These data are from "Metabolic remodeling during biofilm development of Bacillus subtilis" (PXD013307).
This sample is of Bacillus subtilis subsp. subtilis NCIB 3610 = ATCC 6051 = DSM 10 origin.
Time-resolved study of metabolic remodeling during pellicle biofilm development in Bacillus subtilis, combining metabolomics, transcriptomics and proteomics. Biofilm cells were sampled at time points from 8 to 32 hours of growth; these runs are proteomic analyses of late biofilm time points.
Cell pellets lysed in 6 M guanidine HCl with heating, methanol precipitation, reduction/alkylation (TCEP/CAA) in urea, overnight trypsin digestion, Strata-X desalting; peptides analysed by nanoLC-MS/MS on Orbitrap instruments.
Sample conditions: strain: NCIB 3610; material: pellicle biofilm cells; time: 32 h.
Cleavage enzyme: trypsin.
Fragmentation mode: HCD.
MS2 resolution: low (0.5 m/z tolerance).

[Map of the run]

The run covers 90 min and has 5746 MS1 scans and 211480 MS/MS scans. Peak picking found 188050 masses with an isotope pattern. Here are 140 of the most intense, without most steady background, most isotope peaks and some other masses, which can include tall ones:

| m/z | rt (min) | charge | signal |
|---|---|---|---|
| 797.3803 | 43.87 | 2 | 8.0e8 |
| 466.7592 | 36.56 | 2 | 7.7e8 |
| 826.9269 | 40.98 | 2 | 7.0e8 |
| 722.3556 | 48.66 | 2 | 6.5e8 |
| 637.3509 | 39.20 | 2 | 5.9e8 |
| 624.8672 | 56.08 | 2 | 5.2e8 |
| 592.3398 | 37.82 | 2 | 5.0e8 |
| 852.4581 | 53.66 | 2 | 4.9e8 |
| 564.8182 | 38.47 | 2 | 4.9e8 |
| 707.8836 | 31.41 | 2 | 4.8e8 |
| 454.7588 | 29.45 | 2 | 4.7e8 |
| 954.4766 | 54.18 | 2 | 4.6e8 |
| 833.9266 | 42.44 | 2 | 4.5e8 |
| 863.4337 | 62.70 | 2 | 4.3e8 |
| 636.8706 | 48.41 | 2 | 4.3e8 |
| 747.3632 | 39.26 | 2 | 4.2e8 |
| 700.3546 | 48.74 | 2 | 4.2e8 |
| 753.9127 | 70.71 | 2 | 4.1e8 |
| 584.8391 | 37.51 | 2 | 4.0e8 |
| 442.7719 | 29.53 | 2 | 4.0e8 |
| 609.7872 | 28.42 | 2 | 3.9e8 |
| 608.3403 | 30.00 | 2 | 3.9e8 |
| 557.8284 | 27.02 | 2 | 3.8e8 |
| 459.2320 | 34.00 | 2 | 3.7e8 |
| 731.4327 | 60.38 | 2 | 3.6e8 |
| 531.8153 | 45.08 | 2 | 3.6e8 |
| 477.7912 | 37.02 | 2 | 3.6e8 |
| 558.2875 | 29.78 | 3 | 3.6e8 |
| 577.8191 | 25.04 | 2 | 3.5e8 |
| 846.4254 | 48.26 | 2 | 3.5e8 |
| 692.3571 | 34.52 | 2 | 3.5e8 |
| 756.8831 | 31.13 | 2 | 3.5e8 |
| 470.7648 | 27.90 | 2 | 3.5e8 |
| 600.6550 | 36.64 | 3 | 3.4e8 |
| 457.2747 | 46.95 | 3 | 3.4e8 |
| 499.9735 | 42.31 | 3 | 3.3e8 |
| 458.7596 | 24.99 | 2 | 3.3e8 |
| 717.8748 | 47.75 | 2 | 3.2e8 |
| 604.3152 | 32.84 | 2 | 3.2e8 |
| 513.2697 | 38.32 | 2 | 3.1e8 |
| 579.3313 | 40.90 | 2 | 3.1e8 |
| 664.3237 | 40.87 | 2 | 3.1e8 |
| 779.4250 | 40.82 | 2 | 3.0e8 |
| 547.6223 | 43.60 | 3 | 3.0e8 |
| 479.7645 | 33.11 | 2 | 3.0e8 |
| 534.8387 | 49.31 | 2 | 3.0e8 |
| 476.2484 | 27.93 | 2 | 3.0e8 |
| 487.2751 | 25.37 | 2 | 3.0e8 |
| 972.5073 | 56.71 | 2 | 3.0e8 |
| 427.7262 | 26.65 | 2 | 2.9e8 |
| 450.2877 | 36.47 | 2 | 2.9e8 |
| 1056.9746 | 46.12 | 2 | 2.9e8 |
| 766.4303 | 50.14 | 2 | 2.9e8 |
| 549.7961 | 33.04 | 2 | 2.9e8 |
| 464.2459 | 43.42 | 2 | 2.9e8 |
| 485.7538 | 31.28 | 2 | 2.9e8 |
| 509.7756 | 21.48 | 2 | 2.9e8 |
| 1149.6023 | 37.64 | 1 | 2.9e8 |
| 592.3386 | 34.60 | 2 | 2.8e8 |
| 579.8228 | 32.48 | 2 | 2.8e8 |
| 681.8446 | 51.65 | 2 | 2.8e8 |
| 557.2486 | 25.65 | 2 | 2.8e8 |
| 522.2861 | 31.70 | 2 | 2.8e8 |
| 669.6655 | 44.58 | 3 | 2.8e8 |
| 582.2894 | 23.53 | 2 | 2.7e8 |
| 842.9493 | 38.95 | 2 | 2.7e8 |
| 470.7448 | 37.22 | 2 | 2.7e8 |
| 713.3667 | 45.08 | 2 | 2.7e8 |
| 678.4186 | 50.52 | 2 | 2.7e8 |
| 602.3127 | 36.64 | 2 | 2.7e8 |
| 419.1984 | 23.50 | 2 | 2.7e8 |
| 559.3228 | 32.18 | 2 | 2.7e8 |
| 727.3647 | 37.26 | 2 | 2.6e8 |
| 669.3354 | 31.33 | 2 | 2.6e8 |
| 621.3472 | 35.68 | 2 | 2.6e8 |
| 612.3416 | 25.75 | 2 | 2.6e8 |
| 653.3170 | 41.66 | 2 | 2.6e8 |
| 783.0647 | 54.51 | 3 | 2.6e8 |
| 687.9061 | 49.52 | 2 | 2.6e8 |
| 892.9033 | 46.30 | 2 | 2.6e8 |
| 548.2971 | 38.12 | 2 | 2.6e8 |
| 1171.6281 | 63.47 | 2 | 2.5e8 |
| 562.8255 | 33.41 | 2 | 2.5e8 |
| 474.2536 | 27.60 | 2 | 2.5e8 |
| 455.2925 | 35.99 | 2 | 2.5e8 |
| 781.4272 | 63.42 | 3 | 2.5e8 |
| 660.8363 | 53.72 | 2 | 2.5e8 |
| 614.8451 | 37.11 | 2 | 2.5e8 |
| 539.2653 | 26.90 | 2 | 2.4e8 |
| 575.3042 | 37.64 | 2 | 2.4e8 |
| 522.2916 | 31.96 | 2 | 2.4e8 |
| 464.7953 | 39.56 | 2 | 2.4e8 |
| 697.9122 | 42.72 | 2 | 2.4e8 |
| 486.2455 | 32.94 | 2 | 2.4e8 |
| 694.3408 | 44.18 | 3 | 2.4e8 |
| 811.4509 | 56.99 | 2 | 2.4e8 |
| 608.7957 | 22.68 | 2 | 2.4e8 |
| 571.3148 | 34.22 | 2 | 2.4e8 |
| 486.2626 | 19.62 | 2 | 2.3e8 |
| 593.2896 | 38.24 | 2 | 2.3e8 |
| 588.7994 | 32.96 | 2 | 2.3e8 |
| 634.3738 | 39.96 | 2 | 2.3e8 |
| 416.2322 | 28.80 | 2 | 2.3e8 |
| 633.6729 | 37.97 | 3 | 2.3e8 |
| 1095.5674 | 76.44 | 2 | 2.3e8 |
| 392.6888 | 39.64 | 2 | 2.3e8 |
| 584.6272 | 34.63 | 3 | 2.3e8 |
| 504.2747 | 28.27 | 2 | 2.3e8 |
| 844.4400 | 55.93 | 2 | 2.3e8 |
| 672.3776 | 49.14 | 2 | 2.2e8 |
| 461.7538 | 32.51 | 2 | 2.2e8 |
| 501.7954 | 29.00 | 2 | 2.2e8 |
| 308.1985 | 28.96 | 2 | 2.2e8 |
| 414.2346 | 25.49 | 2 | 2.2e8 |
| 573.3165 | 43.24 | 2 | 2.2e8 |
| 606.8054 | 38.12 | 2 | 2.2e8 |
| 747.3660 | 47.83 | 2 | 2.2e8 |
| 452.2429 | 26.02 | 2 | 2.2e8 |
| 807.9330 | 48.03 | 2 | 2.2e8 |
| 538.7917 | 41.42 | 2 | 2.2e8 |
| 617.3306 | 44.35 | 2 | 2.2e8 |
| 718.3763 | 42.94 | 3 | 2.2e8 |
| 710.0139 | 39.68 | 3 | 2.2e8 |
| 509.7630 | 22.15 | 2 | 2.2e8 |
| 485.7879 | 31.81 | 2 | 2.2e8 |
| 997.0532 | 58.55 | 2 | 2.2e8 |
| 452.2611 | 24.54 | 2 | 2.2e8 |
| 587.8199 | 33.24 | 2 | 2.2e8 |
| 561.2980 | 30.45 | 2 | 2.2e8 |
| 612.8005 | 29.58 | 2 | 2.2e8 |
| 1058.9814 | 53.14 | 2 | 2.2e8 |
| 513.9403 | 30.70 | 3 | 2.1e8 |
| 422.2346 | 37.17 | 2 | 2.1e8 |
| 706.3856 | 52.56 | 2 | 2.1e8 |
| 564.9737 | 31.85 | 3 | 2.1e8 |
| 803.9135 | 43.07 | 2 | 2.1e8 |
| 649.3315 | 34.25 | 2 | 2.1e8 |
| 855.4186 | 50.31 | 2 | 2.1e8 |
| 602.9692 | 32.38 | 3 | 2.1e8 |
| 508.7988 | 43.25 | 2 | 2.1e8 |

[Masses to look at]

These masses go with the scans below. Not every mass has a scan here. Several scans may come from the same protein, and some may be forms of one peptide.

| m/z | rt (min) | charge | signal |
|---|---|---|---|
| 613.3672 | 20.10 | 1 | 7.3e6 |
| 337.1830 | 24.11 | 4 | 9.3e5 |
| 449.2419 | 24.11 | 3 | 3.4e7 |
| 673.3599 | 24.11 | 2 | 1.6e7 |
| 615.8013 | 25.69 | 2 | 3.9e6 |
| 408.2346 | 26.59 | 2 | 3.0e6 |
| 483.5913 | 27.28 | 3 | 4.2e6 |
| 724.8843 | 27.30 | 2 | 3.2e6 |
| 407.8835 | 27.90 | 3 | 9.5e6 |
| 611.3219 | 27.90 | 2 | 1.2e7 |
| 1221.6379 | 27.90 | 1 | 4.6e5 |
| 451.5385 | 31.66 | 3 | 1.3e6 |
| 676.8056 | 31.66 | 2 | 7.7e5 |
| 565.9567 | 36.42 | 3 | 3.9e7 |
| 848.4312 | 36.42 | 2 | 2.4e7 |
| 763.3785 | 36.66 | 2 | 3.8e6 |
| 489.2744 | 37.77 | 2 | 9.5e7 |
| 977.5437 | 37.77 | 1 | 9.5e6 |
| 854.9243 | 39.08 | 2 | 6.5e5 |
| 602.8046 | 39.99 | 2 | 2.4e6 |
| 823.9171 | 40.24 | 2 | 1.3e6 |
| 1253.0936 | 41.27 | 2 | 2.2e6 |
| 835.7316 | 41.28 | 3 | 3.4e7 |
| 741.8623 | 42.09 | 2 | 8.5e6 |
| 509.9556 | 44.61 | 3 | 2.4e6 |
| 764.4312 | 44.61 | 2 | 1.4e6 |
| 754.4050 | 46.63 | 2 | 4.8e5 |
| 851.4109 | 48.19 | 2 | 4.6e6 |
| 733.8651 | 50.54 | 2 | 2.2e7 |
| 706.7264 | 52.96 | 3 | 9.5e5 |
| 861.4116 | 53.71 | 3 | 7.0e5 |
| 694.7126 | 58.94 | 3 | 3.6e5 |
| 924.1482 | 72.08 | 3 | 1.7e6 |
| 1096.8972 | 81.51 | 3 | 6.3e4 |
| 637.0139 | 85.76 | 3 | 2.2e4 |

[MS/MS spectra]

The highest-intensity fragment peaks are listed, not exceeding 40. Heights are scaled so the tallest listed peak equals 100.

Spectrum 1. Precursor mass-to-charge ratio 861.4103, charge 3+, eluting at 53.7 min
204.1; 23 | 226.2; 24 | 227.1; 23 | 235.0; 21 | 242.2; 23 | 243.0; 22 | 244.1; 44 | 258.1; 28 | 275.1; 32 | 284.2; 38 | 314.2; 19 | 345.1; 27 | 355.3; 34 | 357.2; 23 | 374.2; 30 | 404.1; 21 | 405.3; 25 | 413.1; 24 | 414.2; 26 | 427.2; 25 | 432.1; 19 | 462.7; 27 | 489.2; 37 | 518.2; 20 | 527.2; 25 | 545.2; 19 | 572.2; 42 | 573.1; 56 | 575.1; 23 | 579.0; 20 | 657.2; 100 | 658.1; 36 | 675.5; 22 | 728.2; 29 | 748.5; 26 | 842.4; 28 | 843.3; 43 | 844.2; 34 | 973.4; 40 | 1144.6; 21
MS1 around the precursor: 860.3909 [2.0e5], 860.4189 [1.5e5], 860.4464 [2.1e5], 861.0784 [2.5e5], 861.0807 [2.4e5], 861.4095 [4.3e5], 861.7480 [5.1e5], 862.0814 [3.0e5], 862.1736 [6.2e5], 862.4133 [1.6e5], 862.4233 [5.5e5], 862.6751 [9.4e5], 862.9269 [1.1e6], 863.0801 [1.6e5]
Ranked matches: unknown

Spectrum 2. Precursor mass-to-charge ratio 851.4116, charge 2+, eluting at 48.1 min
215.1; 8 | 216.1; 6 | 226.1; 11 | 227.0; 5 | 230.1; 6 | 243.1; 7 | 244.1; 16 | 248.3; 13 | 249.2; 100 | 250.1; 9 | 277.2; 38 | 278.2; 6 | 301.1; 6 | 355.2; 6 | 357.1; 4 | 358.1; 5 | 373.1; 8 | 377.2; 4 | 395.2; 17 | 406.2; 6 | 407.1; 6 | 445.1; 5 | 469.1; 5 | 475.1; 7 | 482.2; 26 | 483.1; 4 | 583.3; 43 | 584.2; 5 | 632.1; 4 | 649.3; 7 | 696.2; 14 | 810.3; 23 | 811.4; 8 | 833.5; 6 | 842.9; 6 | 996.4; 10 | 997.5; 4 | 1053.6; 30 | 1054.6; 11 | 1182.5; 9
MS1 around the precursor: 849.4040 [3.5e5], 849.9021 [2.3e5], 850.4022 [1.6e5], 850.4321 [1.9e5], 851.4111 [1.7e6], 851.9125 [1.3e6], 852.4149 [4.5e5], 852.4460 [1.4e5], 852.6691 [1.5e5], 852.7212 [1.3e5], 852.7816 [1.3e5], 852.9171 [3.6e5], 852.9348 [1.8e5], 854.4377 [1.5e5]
Ranked matches:
#1 YLENEGWNITSFTK, 0.99
From: Transcriptional regulatory protein CssR (cssR, O32192)
Assigned peaks:
  230.1 y2-18
  248.3 y2
  249.2 a2
  277.2 b2
  377.2 y3-18
  395.2 y3
  406.2 b3
  482.2 y4
  483.1 y4 isotope
  583.3 y5
  584.2 y5 isotope
  632.1 b5-17
  649.3 b5
  696.2 y6
  810.3 y7
  811.4 y7 isotope
  996.4 y8
  997.5 y8 isotope
  1053.6 y9
  1054.6 y9 isotope
  1182.5 y10

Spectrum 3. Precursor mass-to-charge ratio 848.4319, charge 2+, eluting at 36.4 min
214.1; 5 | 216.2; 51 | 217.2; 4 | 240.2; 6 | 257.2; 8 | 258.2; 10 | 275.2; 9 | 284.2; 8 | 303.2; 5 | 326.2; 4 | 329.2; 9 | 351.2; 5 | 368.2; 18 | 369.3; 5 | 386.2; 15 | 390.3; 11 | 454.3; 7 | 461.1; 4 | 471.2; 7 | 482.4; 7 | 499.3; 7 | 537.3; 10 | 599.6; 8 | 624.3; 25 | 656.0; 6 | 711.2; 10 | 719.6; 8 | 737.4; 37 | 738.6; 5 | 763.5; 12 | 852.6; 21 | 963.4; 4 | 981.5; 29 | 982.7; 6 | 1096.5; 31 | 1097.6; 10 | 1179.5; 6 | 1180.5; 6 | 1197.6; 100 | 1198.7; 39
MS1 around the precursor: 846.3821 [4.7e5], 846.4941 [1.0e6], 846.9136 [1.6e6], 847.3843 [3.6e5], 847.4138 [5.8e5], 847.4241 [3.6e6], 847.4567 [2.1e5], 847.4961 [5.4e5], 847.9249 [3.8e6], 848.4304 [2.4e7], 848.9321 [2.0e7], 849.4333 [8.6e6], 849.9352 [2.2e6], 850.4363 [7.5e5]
Ranked matches:
#1 GISQITDEDISFSKR, 0.99
From: Homoserine dehydrogenase (hom, P19582)
Assigned peaks:
  240.2 b3-18
  258.2 b3
  303.2 y2
  368.2 b4-18
  386.2 b4
  390.3 y3
  471.2 a5
  499.3 b5
  537.3 y4
  599.6 y10^2
  624.3 y5
  656.0 y11^2
  737.4 y6
  738.6 y6 isotope
  763.5 y13^2
  852.6 y7
  963.4 y8-18
  981.5 y8
  982.7 y8 isotope
  1096.5 y9
  1097.6 y9 isotope
  1179.5 y10-18
  1197.6 y10
  1198.7 y10 isotope

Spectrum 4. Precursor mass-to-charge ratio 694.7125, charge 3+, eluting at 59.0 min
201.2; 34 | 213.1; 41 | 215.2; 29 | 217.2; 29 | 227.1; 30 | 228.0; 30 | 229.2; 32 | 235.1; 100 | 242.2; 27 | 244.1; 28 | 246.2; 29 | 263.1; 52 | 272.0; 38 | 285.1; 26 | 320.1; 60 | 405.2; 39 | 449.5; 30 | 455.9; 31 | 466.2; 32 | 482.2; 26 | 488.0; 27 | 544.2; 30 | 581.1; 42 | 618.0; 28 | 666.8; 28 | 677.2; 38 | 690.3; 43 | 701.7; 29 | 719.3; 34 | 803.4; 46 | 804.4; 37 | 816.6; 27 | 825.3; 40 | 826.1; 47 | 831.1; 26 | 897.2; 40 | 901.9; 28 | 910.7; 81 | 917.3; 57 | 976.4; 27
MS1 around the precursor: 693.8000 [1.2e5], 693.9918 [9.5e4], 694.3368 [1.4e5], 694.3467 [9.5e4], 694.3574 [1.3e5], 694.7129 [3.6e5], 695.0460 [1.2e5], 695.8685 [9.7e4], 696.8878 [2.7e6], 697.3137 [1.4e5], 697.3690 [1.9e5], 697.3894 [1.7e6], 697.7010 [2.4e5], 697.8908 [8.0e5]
Ranked matches: not identified

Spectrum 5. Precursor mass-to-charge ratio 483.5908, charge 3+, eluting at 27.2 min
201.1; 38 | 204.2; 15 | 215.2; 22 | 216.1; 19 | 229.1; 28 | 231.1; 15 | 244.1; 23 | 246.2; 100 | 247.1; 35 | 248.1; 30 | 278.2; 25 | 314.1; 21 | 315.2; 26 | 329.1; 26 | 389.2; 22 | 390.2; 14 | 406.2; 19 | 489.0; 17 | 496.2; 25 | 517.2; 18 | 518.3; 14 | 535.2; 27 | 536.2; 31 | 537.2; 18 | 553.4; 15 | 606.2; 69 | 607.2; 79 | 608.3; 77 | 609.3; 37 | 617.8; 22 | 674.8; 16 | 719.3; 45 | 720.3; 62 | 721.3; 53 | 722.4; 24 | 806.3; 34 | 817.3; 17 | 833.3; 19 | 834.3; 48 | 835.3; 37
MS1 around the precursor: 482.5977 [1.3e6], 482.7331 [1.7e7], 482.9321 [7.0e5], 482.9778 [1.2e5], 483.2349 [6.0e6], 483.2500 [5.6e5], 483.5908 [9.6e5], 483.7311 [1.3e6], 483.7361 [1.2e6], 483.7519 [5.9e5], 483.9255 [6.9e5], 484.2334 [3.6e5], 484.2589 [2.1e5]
Ranked matches:
#1 TLEEGLSSDRITK, 0.99
From: Homoserine dehydrogenase (hom, P19582)
Assigned peaks:
  215.2 b2
  231.1 y2-17
  489.0 y9^2
  517.2 y4
  553.4 y10^2
  617.8 y11^2
  674.8 y12^2
  719.3 y6
  806.3 y7
  817.3 b8

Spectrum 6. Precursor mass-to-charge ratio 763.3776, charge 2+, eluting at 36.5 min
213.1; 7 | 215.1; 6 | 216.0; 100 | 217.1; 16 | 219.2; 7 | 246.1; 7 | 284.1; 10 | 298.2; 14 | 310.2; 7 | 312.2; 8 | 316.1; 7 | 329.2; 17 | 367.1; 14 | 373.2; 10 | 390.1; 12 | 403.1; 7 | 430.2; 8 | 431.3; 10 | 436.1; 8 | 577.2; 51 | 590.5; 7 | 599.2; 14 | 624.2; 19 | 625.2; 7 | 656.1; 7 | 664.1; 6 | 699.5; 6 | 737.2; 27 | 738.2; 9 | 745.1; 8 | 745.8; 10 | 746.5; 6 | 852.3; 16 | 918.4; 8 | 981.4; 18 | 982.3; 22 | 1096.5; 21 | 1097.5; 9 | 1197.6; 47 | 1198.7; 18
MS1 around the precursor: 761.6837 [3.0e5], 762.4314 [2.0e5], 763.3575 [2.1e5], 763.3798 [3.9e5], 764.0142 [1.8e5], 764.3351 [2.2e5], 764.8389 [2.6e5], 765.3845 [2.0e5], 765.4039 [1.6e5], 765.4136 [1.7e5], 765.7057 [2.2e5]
Relative to scan 3, this peptide measures about 170.11 Da lighter. Recurring here: scan 3's y3, y5, y6, y7, y8, y9, y10 and y10^2. Shifted by that mass: scan 3's b4 to 216.0 (b2 here), b5 to 329.2 (b3 here).
Ranked matches:
#1 SQITDEDISFSKR, 0.99
From: Homoserine dehydrogenase (hom, P19582)
Assigned peaks:
  216.0 b2
  312.2 b3-17
  329.2 b3
  373.2 y3-17
  390.1 y3
  430.2 b4
  599.2 y10^2
  624.2 y5
  625.2 y5 isotope
  656.1 b6-18
  737.2 y6
  738.2 y6 isotope
  852.3 y7
  981.4 y8
  1096.5 y9
  1097.5 y9 isotope
  1197.6 y10
  1198.7 y10 isotope

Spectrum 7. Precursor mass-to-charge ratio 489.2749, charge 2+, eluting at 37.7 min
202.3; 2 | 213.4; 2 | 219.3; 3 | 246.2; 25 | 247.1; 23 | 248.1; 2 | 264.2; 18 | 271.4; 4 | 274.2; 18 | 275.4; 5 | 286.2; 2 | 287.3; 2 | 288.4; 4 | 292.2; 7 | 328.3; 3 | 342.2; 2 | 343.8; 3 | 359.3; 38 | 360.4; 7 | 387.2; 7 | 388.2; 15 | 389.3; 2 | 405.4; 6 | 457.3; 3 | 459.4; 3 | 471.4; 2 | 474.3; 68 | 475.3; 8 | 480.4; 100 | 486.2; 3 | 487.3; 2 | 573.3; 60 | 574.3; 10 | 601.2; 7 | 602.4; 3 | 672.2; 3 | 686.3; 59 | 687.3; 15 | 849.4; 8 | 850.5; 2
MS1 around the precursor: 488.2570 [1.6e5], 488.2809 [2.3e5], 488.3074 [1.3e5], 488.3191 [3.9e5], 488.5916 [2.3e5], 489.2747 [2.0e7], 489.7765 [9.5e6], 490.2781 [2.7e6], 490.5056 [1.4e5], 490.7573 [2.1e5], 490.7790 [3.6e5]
Ranked matches:
#1 QYLVDALR, 0.99
From: Homoserine dehydrogenase (hom, P19582)
Assigned peaks:
  264.2 a2
  274.2 b2-18
  288.4 y2
  292.2 b2
  343.8 y6^2
  359.3 y3
  360.4 y3 isotope
  387.2 b3-18
  388.2 b3-17
  389.3 b3-17 isotope
  405.4 b3
  457.3 y4-17
  474.3 y4
  475.3 y4 isotope
  480.4 p-18^2
  486.2 b4-18
  573.3 y5
  574.3 y5 isotope
  601.2 b5-18
  672.2 b6-18
  686.3 y6
  687.3 y6 isotope
  849.4 y7
  850.5 y7 isotope

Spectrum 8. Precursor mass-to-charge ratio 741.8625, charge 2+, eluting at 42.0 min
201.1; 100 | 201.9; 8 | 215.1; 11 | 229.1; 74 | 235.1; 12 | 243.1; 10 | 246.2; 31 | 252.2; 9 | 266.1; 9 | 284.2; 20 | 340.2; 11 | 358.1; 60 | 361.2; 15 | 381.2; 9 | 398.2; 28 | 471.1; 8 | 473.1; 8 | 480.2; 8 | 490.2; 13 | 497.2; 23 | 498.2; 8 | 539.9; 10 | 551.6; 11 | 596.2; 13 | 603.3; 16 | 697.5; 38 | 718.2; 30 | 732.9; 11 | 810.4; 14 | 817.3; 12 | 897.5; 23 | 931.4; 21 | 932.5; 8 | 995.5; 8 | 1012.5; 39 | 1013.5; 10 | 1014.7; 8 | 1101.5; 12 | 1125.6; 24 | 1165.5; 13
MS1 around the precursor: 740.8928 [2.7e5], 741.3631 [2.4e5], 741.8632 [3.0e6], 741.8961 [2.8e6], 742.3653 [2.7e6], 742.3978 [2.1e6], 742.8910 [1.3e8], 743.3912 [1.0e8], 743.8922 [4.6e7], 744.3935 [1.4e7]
Ranked matches:
#1 LGFSM(ox)NVDLEDVK, 0.99
From: Homoserine dehydrogenase (hom, P19582)
Assigned peaks:
  229.1 y2-17
  246.2 y2
  361.2 y3
  473.1 y4-17
  490.2 y4
  539.9 y9^2
  603.3 y5
  718.2 y6
  732.9 p-18^2
  817.3 y7
  931.4 y8
  932.5 y8 isotope
  1165.5 y10

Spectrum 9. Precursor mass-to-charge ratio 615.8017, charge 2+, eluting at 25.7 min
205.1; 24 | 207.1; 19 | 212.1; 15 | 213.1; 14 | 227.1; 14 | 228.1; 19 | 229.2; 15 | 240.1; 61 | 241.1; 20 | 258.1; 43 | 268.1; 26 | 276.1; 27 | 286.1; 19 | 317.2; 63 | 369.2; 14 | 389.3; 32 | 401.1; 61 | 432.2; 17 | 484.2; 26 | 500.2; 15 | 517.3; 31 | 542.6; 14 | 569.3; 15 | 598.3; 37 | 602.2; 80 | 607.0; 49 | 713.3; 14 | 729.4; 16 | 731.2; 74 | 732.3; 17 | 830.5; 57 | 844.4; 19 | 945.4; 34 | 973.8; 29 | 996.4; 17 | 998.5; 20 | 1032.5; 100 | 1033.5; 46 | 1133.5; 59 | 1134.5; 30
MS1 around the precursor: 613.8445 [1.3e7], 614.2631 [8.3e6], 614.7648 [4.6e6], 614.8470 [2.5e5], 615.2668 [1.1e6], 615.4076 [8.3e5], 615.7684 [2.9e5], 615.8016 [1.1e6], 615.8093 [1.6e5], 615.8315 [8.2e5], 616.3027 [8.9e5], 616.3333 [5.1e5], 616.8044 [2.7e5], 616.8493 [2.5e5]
Ranked matches:
#1 PTSDVEGLDAAR, 0.99
From: Homoserine dehydrogenase (hom, P19582)
Assigned peaks:
  228.1 y2-18
  258.1 a3
  268.1 b3-18
  286.1 b3
  317.2 y3
  401.1 b4
  432.2 y4
  500.2 b5
  602.2 y6
  607.0 p-18^2
  713.3 y7-18
  731.2 y7
  732.3 y7 isotope
  830.5 y8
  945.4 y9
  1032.5 y10
  1033.5 y10 isotope
  1133.5 y11
  1134.5 y11 isotope

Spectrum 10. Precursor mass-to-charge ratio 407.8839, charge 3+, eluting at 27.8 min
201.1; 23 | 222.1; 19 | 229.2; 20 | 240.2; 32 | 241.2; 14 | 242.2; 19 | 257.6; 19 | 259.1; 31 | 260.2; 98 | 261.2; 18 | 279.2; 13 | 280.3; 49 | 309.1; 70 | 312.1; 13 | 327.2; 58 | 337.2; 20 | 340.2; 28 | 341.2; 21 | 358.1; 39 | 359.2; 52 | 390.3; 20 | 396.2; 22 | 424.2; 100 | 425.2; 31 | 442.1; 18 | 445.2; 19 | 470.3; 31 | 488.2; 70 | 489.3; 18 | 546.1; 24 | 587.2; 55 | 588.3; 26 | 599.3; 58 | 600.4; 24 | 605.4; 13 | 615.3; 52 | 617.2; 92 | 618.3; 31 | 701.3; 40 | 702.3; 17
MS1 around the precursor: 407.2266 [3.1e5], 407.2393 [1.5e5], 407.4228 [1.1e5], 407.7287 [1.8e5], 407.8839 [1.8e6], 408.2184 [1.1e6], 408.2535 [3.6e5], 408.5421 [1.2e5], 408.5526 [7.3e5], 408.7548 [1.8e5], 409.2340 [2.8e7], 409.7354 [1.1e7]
Ranked matches:
#1 EKSPYEEVLK, 0.99
From: Homoserine dehydrogenase (hom, P19582)
Assigned peaks:
  260.2 y2
  309.1 y5^2
  359.2 y3
  442.1 b4
  488.2 y4
  489.3 y4 isotope
  605.4 b5
  617.2 y5
  618.3 y5 isotope

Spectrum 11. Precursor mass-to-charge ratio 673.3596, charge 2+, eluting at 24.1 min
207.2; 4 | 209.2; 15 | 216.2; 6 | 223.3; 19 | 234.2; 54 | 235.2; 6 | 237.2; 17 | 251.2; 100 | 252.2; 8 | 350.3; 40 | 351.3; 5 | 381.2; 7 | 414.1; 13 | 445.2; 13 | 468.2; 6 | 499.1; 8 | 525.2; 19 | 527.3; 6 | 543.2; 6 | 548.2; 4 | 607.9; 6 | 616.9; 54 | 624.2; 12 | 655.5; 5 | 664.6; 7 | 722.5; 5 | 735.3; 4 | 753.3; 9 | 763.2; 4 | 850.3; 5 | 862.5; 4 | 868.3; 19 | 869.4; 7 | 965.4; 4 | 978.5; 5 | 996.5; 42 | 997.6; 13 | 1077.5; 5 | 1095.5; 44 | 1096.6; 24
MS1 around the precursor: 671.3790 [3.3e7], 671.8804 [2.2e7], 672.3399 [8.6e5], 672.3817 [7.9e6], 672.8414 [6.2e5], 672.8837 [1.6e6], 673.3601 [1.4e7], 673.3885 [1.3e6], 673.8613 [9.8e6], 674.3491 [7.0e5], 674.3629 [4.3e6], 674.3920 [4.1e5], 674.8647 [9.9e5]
Ranked matches:
#1 IHVKDEVGSFSK, 0.99
From: Homoserine dehydrogenase (hom, P19582)
Assigned peaks:
  216.2 y2-18
  223.3 a2
  234.2 y2
  251.2 b2
  350.3 b3
  351.3 b3 isotope
  381.2 y3
  468.2 y4
  525.2 y5
  607.9 y11-18^2
  616.9 y11^2
  624.2 y6
  722.5 b6
  735.3 y7-18
  753.3 y7
  850.3 y8-18
  868.3 y8
  869.4 y8 isotope
  965.4 b9
  978.5 y9-18
  996.5 y9
  997.6 y9 isotope
  1077.5 y10-18
  1095.5 y10
  1096.6 y10 isotope

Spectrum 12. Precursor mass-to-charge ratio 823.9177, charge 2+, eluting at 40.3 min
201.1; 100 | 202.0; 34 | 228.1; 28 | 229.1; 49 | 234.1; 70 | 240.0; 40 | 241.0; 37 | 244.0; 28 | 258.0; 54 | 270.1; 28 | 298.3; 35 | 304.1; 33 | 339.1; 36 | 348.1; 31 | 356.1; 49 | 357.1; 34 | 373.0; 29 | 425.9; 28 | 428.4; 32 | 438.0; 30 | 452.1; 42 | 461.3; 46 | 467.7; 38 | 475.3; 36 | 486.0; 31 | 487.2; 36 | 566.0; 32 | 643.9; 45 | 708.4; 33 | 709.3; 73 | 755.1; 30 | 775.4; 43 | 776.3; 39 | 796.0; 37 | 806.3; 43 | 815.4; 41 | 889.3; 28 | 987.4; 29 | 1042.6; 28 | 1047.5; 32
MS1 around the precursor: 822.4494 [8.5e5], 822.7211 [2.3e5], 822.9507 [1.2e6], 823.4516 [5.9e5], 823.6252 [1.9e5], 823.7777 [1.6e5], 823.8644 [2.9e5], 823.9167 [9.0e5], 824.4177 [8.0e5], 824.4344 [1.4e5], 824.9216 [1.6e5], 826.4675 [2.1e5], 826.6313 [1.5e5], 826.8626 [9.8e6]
Ranked matches:
#1 DLQEDASISNLNLSK, 0.90
From: Transcriptional regulator AzlB (azlB, O07920)
Assigned peaks:
  201.1 a2
  229.1 b2
  234.1 y2
  339.1 b3-18
  461.3 y4
  775.4 y7

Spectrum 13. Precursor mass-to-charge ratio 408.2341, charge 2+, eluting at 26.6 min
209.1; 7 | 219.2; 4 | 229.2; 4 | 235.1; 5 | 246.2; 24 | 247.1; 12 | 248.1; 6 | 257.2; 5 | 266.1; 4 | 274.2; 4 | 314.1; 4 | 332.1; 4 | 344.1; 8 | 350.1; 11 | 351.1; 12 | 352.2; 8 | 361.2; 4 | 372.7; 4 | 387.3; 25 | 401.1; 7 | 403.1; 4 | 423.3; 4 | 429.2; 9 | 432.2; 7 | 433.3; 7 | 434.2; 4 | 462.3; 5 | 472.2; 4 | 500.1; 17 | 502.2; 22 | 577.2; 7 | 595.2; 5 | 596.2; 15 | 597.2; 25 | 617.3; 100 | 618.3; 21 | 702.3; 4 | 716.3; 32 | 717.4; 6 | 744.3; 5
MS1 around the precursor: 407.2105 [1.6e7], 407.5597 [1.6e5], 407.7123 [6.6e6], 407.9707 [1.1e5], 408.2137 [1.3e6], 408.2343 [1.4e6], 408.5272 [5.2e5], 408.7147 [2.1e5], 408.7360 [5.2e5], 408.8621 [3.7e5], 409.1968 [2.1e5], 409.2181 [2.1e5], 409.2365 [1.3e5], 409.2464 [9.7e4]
Ranked matches:
#1 VVDDLVR, 0.90
From: Transcriptional regulatory protein CssR (cssR, O32192)
Assigned peaks:
  257.2 y2-17
  274.2 y2
  314.1 b3
  387.3 y3
  401.1 a4
  429.2 b4
  502.2 y4
  617.3 y5
  618.3 y5 isotope
  716.3 y6
  717.4 y6 isotope

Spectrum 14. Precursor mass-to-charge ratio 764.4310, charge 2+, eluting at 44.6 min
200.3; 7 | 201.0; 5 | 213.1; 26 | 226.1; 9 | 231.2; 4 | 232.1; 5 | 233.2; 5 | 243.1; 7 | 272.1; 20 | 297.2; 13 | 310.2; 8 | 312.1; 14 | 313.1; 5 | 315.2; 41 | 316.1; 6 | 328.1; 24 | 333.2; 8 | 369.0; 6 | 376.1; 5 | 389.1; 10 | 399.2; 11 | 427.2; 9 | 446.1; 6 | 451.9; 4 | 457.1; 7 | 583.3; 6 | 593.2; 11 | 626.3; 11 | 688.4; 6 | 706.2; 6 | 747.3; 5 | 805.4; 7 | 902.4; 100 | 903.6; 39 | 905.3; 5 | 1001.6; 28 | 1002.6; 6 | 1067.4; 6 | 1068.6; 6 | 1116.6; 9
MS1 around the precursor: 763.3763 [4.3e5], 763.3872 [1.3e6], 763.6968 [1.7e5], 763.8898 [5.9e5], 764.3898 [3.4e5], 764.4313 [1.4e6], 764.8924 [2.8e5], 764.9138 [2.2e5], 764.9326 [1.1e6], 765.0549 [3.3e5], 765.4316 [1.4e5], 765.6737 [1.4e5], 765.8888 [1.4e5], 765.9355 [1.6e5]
Ranked matches:
#1 AKDPDVPVIFISAR, 0.99
From: Transcriptional regulatory protein CssR (cssR, O32192)
Assigned peaks:
  200.3 b2
  297.2 b3-18
  315.2 b3
  333.2 y3
  446.1 y4
  451.9 y8^2
  593.2 y5
  626.3 b6
  688.4 y6-18
  902.4 y8
  1001.6 y9
  1002.6 y9 isotope
  1116.6 y10

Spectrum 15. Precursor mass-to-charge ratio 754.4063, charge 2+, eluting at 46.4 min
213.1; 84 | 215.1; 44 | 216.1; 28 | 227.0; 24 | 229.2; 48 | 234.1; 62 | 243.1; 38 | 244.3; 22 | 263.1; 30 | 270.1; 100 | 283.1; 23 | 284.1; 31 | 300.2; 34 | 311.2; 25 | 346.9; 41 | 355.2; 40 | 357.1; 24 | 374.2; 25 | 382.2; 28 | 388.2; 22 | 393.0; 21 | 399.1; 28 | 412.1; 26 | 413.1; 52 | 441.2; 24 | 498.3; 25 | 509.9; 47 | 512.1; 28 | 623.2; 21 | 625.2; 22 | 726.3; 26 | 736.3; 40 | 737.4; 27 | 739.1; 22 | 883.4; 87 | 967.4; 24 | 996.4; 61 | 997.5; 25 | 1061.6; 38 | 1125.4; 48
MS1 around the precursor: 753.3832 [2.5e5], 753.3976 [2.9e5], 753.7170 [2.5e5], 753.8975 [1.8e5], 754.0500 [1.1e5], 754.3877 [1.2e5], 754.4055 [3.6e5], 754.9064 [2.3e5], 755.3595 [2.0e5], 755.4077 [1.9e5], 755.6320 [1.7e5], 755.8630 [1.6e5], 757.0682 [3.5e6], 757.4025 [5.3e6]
Ranked matches:
#1 VLGLELGSNDYISK, 0.99
From: Transcriptional regulatory protein CssR (cssR, O32192)
Assigned peaks:
  213.1 b2
  234.1 y2
  270.1 b3
  346.9 y3
  355.2 a4
  512.1 b5
  625.2 y5
  739.1 y6
  883.4 y8
  996.4 y9
  997.5 y9 isotope
  1125.4 y10

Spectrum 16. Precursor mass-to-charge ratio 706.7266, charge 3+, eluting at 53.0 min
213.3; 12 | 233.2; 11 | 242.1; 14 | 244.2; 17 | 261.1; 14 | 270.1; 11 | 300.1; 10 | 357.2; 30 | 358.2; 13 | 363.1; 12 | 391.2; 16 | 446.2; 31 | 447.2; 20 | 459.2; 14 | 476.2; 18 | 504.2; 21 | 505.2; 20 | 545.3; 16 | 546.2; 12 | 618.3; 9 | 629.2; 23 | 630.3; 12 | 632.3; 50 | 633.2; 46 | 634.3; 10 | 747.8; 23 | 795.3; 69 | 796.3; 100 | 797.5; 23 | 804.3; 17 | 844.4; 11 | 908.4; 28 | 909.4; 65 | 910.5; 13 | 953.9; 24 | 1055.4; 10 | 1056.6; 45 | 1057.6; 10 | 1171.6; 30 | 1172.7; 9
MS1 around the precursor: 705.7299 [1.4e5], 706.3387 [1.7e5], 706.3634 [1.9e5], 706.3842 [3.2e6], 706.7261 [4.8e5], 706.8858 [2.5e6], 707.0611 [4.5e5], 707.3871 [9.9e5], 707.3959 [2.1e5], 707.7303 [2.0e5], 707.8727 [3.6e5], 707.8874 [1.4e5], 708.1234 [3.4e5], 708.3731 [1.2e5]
Compared with scan 15, this peptide measures about 610.36 Da heavier. The peaks in common include that scan's b2 and b3. Moved by the same mass: that scan's y2 to 844.4 (y7 here).
Ranked matches:
#1 VLGLELGSNDYISKPFLPR, 0.90
From: Transcriptional regulatory protein CssR (cssR, O32192)
Assigned peaks:
  213.3 b2
  242.1 a3
  270.1 b3
  618.3 y10^2
  629.2 y5
  630.3 y5 isotope
  747.8 y13^2
  804.3 y14^2
  844.4 y7
  953.9 y17^2

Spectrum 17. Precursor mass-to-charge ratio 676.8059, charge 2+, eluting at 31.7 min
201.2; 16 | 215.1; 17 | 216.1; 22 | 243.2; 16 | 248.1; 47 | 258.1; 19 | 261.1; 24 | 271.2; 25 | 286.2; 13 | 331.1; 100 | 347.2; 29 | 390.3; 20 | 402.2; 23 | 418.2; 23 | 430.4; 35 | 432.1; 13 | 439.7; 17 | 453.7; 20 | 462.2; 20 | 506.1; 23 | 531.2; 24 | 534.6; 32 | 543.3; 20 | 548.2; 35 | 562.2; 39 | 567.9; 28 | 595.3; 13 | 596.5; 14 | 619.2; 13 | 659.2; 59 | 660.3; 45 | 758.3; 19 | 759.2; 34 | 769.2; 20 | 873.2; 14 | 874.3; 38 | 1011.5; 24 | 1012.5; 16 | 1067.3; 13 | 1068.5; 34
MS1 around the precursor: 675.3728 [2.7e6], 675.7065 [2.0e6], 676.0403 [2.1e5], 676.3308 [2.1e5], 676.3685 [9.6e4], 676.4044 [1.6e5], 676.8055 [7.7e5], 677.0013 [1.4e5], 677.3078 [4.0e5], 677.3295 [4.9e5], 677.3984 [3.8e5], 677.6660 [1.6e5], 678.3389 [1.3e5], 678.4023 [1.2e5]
Ranked matches:
#1 VWGHDYFGTDR, 0.99
From: Transcriptional regulatory protein CssR (cssR, O32192)
Assigned peaks:
  258.1 a2
  286.2 b2
  462.2 b4-18
  534.6 y9^2
  595.3 y5 or b5
  758.3 y6 or b6
  873.2 y7
  1067.3 y9

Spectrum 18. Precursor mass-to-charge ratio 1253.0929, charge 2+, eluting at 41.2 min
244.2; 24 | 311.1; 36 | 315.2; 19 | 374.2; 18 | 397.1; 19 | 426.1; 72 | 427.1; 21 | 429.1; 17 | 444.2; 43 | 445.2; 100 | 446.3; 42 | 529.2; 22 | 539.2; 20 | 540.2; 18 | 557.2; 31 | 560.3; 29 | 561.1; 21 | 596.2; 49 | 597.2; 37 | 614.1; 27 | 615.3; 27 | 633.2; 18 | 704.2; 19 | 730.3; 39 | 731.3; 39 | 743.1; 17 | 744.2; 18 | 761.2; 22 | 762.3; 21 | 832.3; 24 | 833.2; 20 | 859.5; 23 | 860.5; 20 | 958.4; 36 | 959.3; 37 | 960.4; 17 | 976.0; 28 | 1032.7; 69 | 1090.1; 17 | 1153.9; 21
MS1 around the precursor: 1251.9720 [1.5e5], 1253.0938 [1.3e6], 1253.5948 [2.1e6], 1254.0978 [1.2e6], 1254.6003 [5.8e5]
Ranked matches:
#1 EAQDLGFAEADPTSDVEGLDAARK, 0.99
From: Homoserine dehydrogenase (hom, P19582)
Assigned peaks:
  311.1 b3-18
  374.2 y3
  426.1 b4-18
  444.2 b4
  445.2 y4
  446.3 y4 isotope
  529.2 a5
  539.2 b5-18
  557.2 b5
  560.3 y5
  596.2 b6-18
  614.1 b6
  730.3 y7
  743.1 b7-18
  744.2 b7-17
  761.2 b7
  832.3 b8
  859.5 y8
  958.4 y9

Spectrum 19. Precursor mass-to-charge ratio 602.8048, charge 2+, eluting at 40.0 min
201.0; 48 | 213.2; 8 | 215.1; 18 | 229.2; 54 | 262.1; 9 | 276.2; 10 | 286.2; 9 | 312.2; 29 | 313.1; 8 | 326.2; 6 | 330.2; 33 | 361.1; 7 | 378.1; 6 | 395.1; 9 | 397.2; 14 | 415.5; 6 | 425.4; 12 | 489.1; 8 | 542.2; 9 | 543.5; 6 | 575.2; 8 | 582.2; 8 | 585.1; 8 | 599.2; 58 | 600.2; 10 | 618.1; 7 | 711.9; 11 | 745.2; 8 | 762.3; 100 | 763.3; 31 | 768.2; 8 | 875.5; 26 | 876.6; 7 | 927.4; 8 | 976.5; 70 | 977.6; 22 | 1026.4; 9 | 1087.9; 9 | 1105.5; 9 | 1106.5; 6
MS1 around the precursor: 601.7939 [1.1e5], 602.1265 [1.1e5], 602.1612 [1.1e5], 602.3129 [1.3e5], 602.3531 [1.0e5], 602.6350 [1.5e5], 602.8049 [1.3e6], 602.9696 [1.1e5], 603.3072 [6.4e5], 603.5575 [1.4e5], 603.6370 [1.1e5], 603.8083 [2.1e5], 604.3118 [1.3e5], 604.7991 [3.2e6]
Ranked matches:
#1 VETIYGFGYR, 0.99
From: Transcriptional regulatory protein CssR (cssR, O32192)
Assigned peaks:
  201.0 a2
  229.2 b2
  312.2 b3-18
  330.2 b3
  378.1 y3-17
  395.1 y3
  425.4 b4-18
  489.1 y8^2
  542.2 y4
  582.2 y5-17
  599.2 y5
  600.2 y5 isotope
  745.2 y6-17
  762.3 y6
  763.3 y6 isotope
  875.5 y7
  876.6 y7 isotope
  976.5 y8
  977.6 y8 isotope
  1105.5 y9
  1106.5 y9 isotope

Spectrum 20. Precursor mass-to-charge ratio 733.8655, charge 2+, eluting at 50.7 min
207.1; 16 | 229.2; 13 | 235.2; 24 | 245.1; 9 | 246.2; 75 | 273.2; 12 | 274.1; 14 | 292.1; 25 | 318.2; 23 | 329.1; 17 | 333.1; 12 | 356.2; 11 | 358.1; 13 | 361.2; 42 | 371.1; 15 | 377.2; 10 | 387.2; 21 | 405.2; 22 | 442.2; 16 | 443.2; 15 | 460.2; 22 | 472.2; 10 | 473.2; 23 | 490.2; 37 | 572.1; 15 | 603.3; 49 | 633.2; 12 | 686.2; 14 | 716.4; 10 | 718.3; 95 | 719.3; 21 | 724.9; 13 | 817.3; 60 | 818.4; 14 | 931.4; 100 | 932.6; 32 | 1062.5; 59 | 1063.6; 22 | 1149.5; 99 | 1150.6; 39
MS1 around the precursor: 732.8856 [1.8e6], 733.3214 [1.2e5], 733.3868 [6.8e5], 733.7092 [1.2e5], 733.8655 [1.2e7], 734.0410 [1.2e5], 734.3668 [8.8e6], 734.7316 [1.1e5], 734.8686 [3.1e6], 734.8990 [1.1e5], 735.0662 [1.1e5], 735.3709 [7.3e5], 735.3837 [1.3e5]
Against scan 8, this peptide measures about 15.99 Da lighter. The peaks in common include scan 8's y2, y3, y4, y5, y6, y7 and y8. Moved by the same mass: that scan's y10 to 1149.5.
Ranked matches:
#1 LGFSMNVDLEDVK, 0.99
From: Homoserine dehydrogenase (hom, P19582)
Assigned peaks:
  229.2 y2-17
  246.2 y2
  318.2 b3
  361.2 y3
  377.2 a4
  387.2 b4-18
  405.2 b4
  472.2 y4-18
  473.2 y4-17
  490.2 y4
  603.3 y5
  633.2 b6-17
  718.3 y6
  719.3 y6 isotope
  724.9 p-18^2
  817.3 y7
  818.4 y7 isotope
  931.4 y8
  1062.5 y9
  1063.6 y9 isotope
  1149.5 y10
  1150.6 y10 isotope

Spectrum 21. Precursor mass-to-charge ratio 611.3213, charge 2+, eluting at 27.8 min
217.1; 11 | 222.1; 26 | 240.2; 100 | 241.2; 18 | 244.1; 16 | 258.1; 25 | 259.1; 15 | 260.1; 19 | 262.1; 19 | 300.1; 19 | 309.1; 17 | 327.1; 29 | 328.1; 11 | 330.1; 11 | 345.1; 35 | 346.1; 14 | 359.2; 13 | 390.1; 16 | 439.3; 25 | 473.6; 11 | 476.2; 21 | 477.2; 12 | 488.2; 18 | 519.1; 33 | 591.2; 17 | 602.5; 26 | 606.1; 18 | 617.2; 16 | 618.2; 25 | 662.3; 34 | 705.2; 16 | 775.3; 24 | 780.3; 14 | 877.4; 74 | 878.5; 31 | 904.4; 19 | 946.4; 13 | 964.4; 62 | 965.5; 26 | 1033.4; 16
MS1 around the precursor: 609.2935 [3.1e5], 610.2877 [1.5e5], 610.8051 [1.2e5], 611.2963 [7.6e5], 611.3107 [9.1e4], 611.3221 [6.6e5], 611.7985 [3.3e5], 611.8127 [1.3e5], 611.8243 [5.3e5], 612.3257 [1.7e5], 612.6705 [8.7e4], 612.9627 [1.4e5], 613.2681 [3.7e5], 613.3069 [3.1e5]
Same neutral mass as scan 10, in a different charge state and at about the same time. The peaks in common include scan 10's y2, y3, y4, y5 and y5^2.
Ranked matches:
#1 EKSPYEEVLK, 0.99
From: Homoserine dehydrogenase (hom, P19582)
Assigned peaks:
  240.2 b2-18
  258.1 b2
  260.1 y2
  309.1 y5^2
  327.1 b3-18
  345.1 b3
  359.2 y3
  439.3 y7^2
  488.2 y4
  602.5 p-18^2
  617.2 y5
  780.3 y6
  877.4 y7
  878.5 y7 isotope
  946.4 y8-18
  964.4 y8
  965.5 y8 isotope

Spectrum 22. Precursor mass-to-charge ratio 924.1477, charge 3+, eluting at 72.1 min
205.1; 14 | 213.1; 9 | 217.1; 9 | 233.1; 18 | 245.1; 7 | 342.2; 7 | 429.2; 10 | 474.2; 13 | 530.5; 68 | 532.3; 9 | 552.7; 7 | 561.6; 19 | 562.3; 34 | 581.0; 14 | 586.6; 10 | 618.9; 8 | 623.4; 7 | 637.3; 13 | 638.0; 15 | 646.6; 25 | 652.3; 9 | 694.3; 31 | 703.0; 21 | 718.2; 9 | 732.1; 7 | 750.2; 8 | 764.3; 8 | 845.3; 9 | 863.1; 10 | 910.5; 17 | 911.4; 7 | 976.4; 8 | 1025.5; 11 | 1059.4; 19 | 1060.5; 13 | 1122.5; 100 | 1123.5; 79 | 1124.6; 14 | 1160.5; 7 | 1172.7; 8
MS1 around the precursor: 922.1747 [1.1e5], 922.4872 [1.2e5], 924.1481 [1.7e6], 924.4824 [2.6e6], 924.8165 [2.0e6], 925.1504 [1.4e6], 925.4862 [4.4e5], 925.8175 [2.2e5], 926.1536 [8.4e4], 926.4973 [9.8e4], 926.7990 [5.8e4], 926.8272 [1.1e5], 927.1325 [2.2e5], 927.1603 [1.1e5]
Ranked matches:
#1 MTPSPHLWILDIMLPDTDGYTLIK, 0.99
From: Transcriptional regulatory protein CssR (cssR, O32192)
Assigned peaks:
  205.1 a2
  233.1 b2
  474.2 y4
  532.3 b9^2
  552.7 y10-18^2
  562.3 y10^2
  637.3 y5
  646.6 b11^2
  694.3 y6
  703.0 b12^2
  764.3 b7
  910.5 y8
  911.4 y8 isotope
  1025.5 y9
  1122.5 y10
  1123.5 y10 isotope

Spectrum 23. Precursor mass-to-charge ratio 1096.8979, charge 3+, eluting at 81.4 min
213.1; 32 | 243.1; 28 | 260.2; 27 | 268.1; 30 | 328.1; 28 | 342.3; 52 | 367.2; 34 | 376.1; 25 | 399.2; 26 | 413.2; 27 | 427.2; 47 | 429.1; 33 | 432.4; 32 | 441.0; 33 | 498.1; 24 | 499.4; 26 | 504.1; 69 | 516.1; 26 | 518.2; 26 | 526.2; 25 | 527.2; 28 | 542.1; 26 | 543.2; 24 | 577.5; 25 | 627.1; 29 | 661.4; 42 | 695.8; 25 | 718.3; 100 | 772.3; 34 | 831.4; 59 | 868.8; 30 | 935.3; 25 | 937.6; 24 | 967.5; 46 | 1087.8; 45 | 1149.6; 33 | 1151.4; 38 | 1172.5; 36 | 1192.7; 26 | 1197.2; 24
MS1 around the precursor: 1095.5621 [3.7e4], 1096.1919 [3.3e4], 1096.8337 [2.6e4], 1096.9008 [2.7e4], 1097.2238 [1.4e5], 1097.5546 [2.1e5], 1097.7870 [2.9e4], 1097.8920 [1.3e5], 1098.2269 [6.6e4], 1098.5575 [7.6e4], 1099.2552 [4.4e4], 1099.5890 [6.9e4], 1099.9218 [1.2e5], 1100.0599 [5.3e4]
Ranked matches:
#1 EVLTTEVYDVIDDPDVDVVIEVIGGVEQTK, 0.90
From: Homoserine dehydrogenase (hom, P19582)
Assigned peaks:
  342.3 b3
  376.1 y3
  526.2 b5-18
  661.4 y6
  718.3 y7
  772.3 b7
  831.4 y8
  935.3 b8
  1149.6 b10
  1172.5 y11

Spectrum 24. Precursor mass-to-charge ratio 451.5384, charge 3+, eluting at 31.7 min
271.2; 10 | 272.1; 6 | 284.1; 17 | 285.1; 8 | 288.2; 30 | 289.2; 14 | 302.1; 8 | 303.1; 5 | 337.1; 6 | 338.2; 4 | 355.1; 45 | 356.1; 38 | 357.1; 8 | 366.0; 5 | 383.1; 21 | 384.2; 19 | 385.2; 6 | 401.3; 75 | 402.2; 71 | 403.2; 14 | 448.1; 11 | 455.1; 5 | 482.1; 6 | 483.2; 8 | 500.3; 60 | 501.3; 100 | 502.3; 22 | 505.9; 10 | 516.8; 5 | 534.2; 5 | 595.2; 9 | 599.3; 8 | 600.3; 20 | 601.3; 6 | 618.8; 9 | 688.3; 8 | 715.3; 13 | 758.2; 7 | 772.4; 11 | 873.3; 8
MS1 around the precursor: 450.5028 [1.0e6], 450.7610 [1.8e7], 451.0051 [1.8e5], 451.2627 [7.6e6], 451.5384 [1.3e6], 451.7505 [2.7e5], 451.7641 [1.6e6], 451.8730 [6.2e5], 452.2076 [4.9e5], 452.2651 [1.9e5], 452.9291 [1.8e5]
Ranked matches:
#1 VWGHDYFGTDR, 0.90
From: Transcriptional regulatory protein CssR (cssR, O32192)
Assigned peaks:
  448.1 y4
  505.9 y8^2
  534.2 y9^2
  595.2 y5 or b5
  873.3 y7

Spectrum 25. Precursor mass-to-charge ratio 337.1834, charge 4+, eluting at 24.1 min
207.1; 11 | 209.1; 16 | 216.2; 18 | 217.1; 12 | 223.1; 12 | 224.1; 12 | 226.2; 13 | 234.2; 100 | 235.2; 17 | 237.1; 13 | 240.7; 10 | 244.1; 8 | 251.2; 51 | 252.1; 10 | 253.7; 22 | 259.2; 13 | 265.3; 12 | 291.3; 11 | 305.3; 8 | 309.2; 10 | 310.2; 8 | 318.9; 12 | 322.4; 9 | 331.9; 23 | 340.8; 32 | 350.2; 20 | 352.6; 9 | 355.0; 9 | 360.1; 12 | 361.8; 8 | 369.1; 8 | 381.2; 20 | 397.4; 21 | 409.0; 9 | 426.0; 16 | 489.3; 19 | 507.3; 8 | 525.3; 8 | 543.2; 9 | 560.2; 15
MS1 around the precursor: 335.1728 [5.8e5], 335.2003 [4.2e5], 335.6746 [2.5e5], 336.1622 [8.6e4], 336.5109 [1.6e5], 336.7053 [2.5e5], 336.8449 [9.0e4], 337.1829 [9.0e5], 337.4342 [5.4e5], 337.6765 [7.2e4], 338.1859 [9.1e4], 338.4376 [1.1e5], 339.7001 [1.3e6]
The same neutral mass as scan 11, at another charge and at about the same time. Recurring here: scan 11's b2, b3, y2, y3 and y5.
Ranked matches:
#1 IHVKDEVGSFSK, 0.98
From: Homoserine dehydrogenase (hom, P19582)
Assigned peaks:
  223.1 a2
  234.2 y2
  251.2 b2
  350.2 b3
  361.8 b6^2
  381.2 y3
  525.3 y5

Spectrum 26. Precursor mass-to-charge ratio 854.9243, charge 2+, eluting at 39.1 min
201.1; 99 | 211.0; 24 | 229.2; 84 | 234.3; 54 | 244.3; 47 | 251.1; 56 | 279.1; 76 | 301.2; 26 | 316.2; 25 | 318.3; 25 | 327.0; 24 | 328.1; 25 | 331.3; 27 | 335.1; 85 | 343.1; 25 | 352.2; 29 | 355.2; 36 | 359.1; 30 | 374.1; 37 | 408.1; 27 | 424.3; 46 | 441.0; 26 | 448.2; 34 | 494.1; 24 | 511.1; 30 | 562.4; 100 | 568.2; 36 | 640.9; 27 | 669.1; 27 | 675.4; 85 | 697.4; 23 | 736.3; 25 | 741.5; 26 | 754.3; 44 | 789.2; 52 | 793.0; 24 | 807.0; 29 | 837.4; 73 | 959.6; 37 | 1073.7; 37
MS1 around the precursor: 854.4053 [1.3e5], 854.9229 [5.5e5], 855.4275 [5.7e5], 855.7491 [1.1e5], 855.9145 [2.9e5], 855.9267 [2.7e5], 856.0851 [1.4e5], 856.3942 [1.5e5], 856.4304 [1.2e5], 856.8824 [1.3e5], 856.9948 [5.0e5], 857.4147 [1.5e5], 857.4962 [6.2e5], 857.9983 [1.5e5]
Ranked matches:
#1 EVYDENGNIINLTSK, 0.99
From: Transcriptional regulatory protein CssR (cssR, O32192)
Assigned peaks:
  201.1 a2
  211.0 b2-18
  229.2 b2
  234.3 y2
  335.1 y3
  374.1 b3-18
  562.4 y5
  675.4 y6
  959.6 y9
  1073.7 y10

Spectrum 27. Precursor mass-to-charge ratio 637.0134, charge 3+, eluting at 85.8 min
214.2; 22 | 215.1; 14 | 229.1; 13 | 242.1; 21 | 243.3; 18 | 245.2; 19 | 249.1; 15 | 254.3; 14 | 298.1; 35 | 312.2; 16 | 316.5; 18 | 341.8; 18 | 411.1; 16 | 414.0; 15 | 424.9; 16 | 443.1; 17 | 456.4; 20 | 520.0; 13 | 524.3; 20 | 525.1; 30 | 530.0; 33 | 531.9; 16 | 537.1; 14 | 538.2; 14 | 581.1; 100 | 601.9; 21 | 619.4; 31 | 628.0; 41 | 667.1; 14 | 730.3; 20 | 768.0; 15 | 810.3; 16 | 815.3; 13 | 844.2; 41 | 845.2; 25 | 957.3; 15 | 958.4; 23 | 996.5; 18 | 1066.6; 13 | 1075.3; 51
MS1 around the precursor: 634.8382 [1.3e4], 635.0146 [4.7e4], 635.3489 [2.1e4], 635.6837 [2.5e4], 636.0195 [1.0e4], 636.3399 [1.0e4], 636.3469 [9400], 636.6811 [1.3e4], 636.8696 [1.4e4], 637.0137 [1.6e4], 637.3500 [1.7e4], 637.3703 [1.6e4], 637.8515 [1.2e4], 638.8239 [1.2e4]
Ranked matches: no peptide assigned

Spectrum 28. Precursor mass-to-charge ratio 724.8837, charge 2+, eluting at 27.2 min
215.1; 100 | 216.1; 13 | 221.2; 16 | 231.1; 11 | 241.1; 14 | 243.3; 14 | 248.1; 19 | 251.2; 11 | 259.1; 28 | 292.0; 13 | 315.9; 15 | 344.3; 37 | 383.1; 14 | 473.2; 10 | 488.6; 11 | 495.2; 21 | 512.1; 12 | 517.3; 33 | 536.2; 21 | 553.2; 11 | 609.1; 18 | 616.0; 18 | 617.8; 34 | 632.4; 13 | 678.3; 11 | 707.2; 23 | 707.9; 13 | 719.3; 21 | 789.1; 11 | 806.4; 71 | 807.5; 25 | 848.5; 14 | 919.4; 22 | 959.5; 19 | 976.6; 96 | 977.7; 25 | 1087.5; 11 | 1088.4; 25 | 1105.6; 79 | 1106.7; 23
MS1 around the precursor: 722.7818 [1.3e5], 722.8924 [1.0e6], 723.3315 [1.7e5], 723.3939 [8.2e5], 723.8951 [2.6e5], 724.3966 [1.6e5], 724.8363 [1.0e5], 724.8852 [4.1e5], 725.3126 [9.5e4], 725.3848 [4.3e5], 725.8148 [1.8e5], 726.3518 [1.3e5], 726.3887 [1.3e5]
The same neutral mass as scan 5, in a different charge state and at about the same time. The peaks in common include scan 5's b2, y4, y6, y7, y10^2 and y11^2.
Ranked matches:
#1 TLEEGLSSDRITK, 0.99
From: Homoserine dehydrogenase (hom, P19582)
Assigned peaks:
  215.1 b2
  231.1 y2-17
  248.1 y2
  344.3 b3
  473.2 b4
  517.3 y4
  553.2 y10^2
  617.8 y11^2
  632.4 y5
  719.3 y6
  806.4 y7
  807.5 y7 isotope
  919.4 y8
  959.5 y9-17
  976.6 y9
  977.7 y9 isotope
  1087.5 y10-18
  1088.4 b10
  1105.6 y10
  1106.7 y10 isotope

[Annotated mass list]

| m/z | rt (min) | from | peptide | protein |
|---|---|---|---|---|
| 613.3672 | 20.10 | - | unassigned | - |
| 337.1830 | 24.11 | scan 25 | IHVKDEVGSFSK | hom |
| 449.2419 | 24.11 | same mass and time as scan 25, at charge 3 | IHVKDEVGSFSK | hom |
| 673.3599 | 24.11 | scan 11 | IHVKDEVGSFSK | hom |
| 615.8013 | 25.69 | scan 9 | PTSDVEGLDAAR | hom |
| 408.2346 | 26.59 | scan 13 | VVDDLVR | cssR |
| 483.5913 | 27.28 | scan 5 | TLEEGLSSDRITK | hom |
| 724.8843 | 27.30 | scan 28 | TLEEGLSSDRITK | hom |
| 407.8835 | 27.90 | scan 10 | EKSPYEEVLK | hom |
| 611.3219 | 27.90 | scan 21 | EKSPYEEVLK | hom |
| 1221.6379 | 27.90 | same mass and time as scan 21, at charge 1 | EKSPYEEVLK | hom |
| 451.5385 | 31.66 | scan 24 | VWGHDYFGTDR | cssR |
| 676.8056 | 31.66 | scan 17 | VWGHDYFGTDR | cssR |
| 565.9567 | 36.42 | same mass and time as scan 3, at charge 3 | GISQITDEDISFSKR | hom |
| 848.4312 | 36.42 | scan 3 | GISQITDEDISFSKR | hom |
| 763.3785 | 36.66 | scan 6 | SQITDEDISFSKR | hom |
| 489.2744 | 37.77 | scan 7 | QYLVDALR | hom |
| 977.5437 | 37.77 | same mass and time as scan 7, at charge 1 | QYLVDALR | hom |
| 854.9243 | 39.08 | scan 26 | EVYDENGNIINLTSK | cssR |
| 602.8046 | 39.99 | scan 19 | VETIYGFGYR | cssR |
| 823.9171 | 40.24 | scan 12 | DLQEDASISNLNLSK | azlB |
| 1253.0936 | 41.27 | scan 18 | EAQDLGFAEADPTSDVEGLDAARK | hom |
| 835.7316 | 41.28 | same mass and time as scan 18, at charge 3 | EAQDLGFAEADPTSDVEGLDAARK | hom |
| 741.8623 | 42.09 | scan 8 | LGFSM(ox)NVDLEDVK | hom |
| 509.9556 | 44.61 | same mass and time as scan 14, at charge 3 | AKDPDVPVIFISAR | cssR |
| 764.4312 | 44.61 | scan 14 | AKDPDVPVIFISAR | cssR |
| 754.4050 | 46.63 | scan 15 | VLGLELGSNDYISK | cssR |
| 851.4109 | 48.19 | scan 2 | YLENEGWNITSFTK | cssR |
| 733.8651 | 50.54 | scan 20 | LGFSMNVDLEDVK | hom |
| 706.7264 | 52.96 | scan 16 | VLGLELGSNDYISKPFLPR | cssR |
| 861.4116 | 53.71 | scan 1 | unassigned | - |
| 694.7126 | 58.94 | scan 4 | unassigned | - |
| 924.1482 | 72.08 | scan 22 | MTPSPHLWILDIMLPDTDGYTLIK | cssR |
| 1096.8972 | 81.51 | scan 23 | EVLTTEVYDVIDDPDVDVVIEVIGGVEQTK | hom |
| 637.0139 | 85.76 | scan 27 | unassigned | - |

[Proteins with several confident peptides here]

- Scans 2, 13, 14, 15, 16, 17, 19, 22, 24 and 26: 9 peptides of Transcriptional regulatory protein CssR (cssR, O32192). These scans cover residues 21-34, 42-65, 69-82, 89-107, 145-159, 184-201 and 212-221 of its 225 residues.
- Scans 3, 5, 6, 7, 8, 9, 10, 11, 18, 20, 21, 23, 25 and 28: 10 peptides of Homoserine dehydrogenase (hom, P19582). These scans cover residues 58-95, 141-153, 172-205, 212-224, 227-241 and 353-364 of its 433 residues.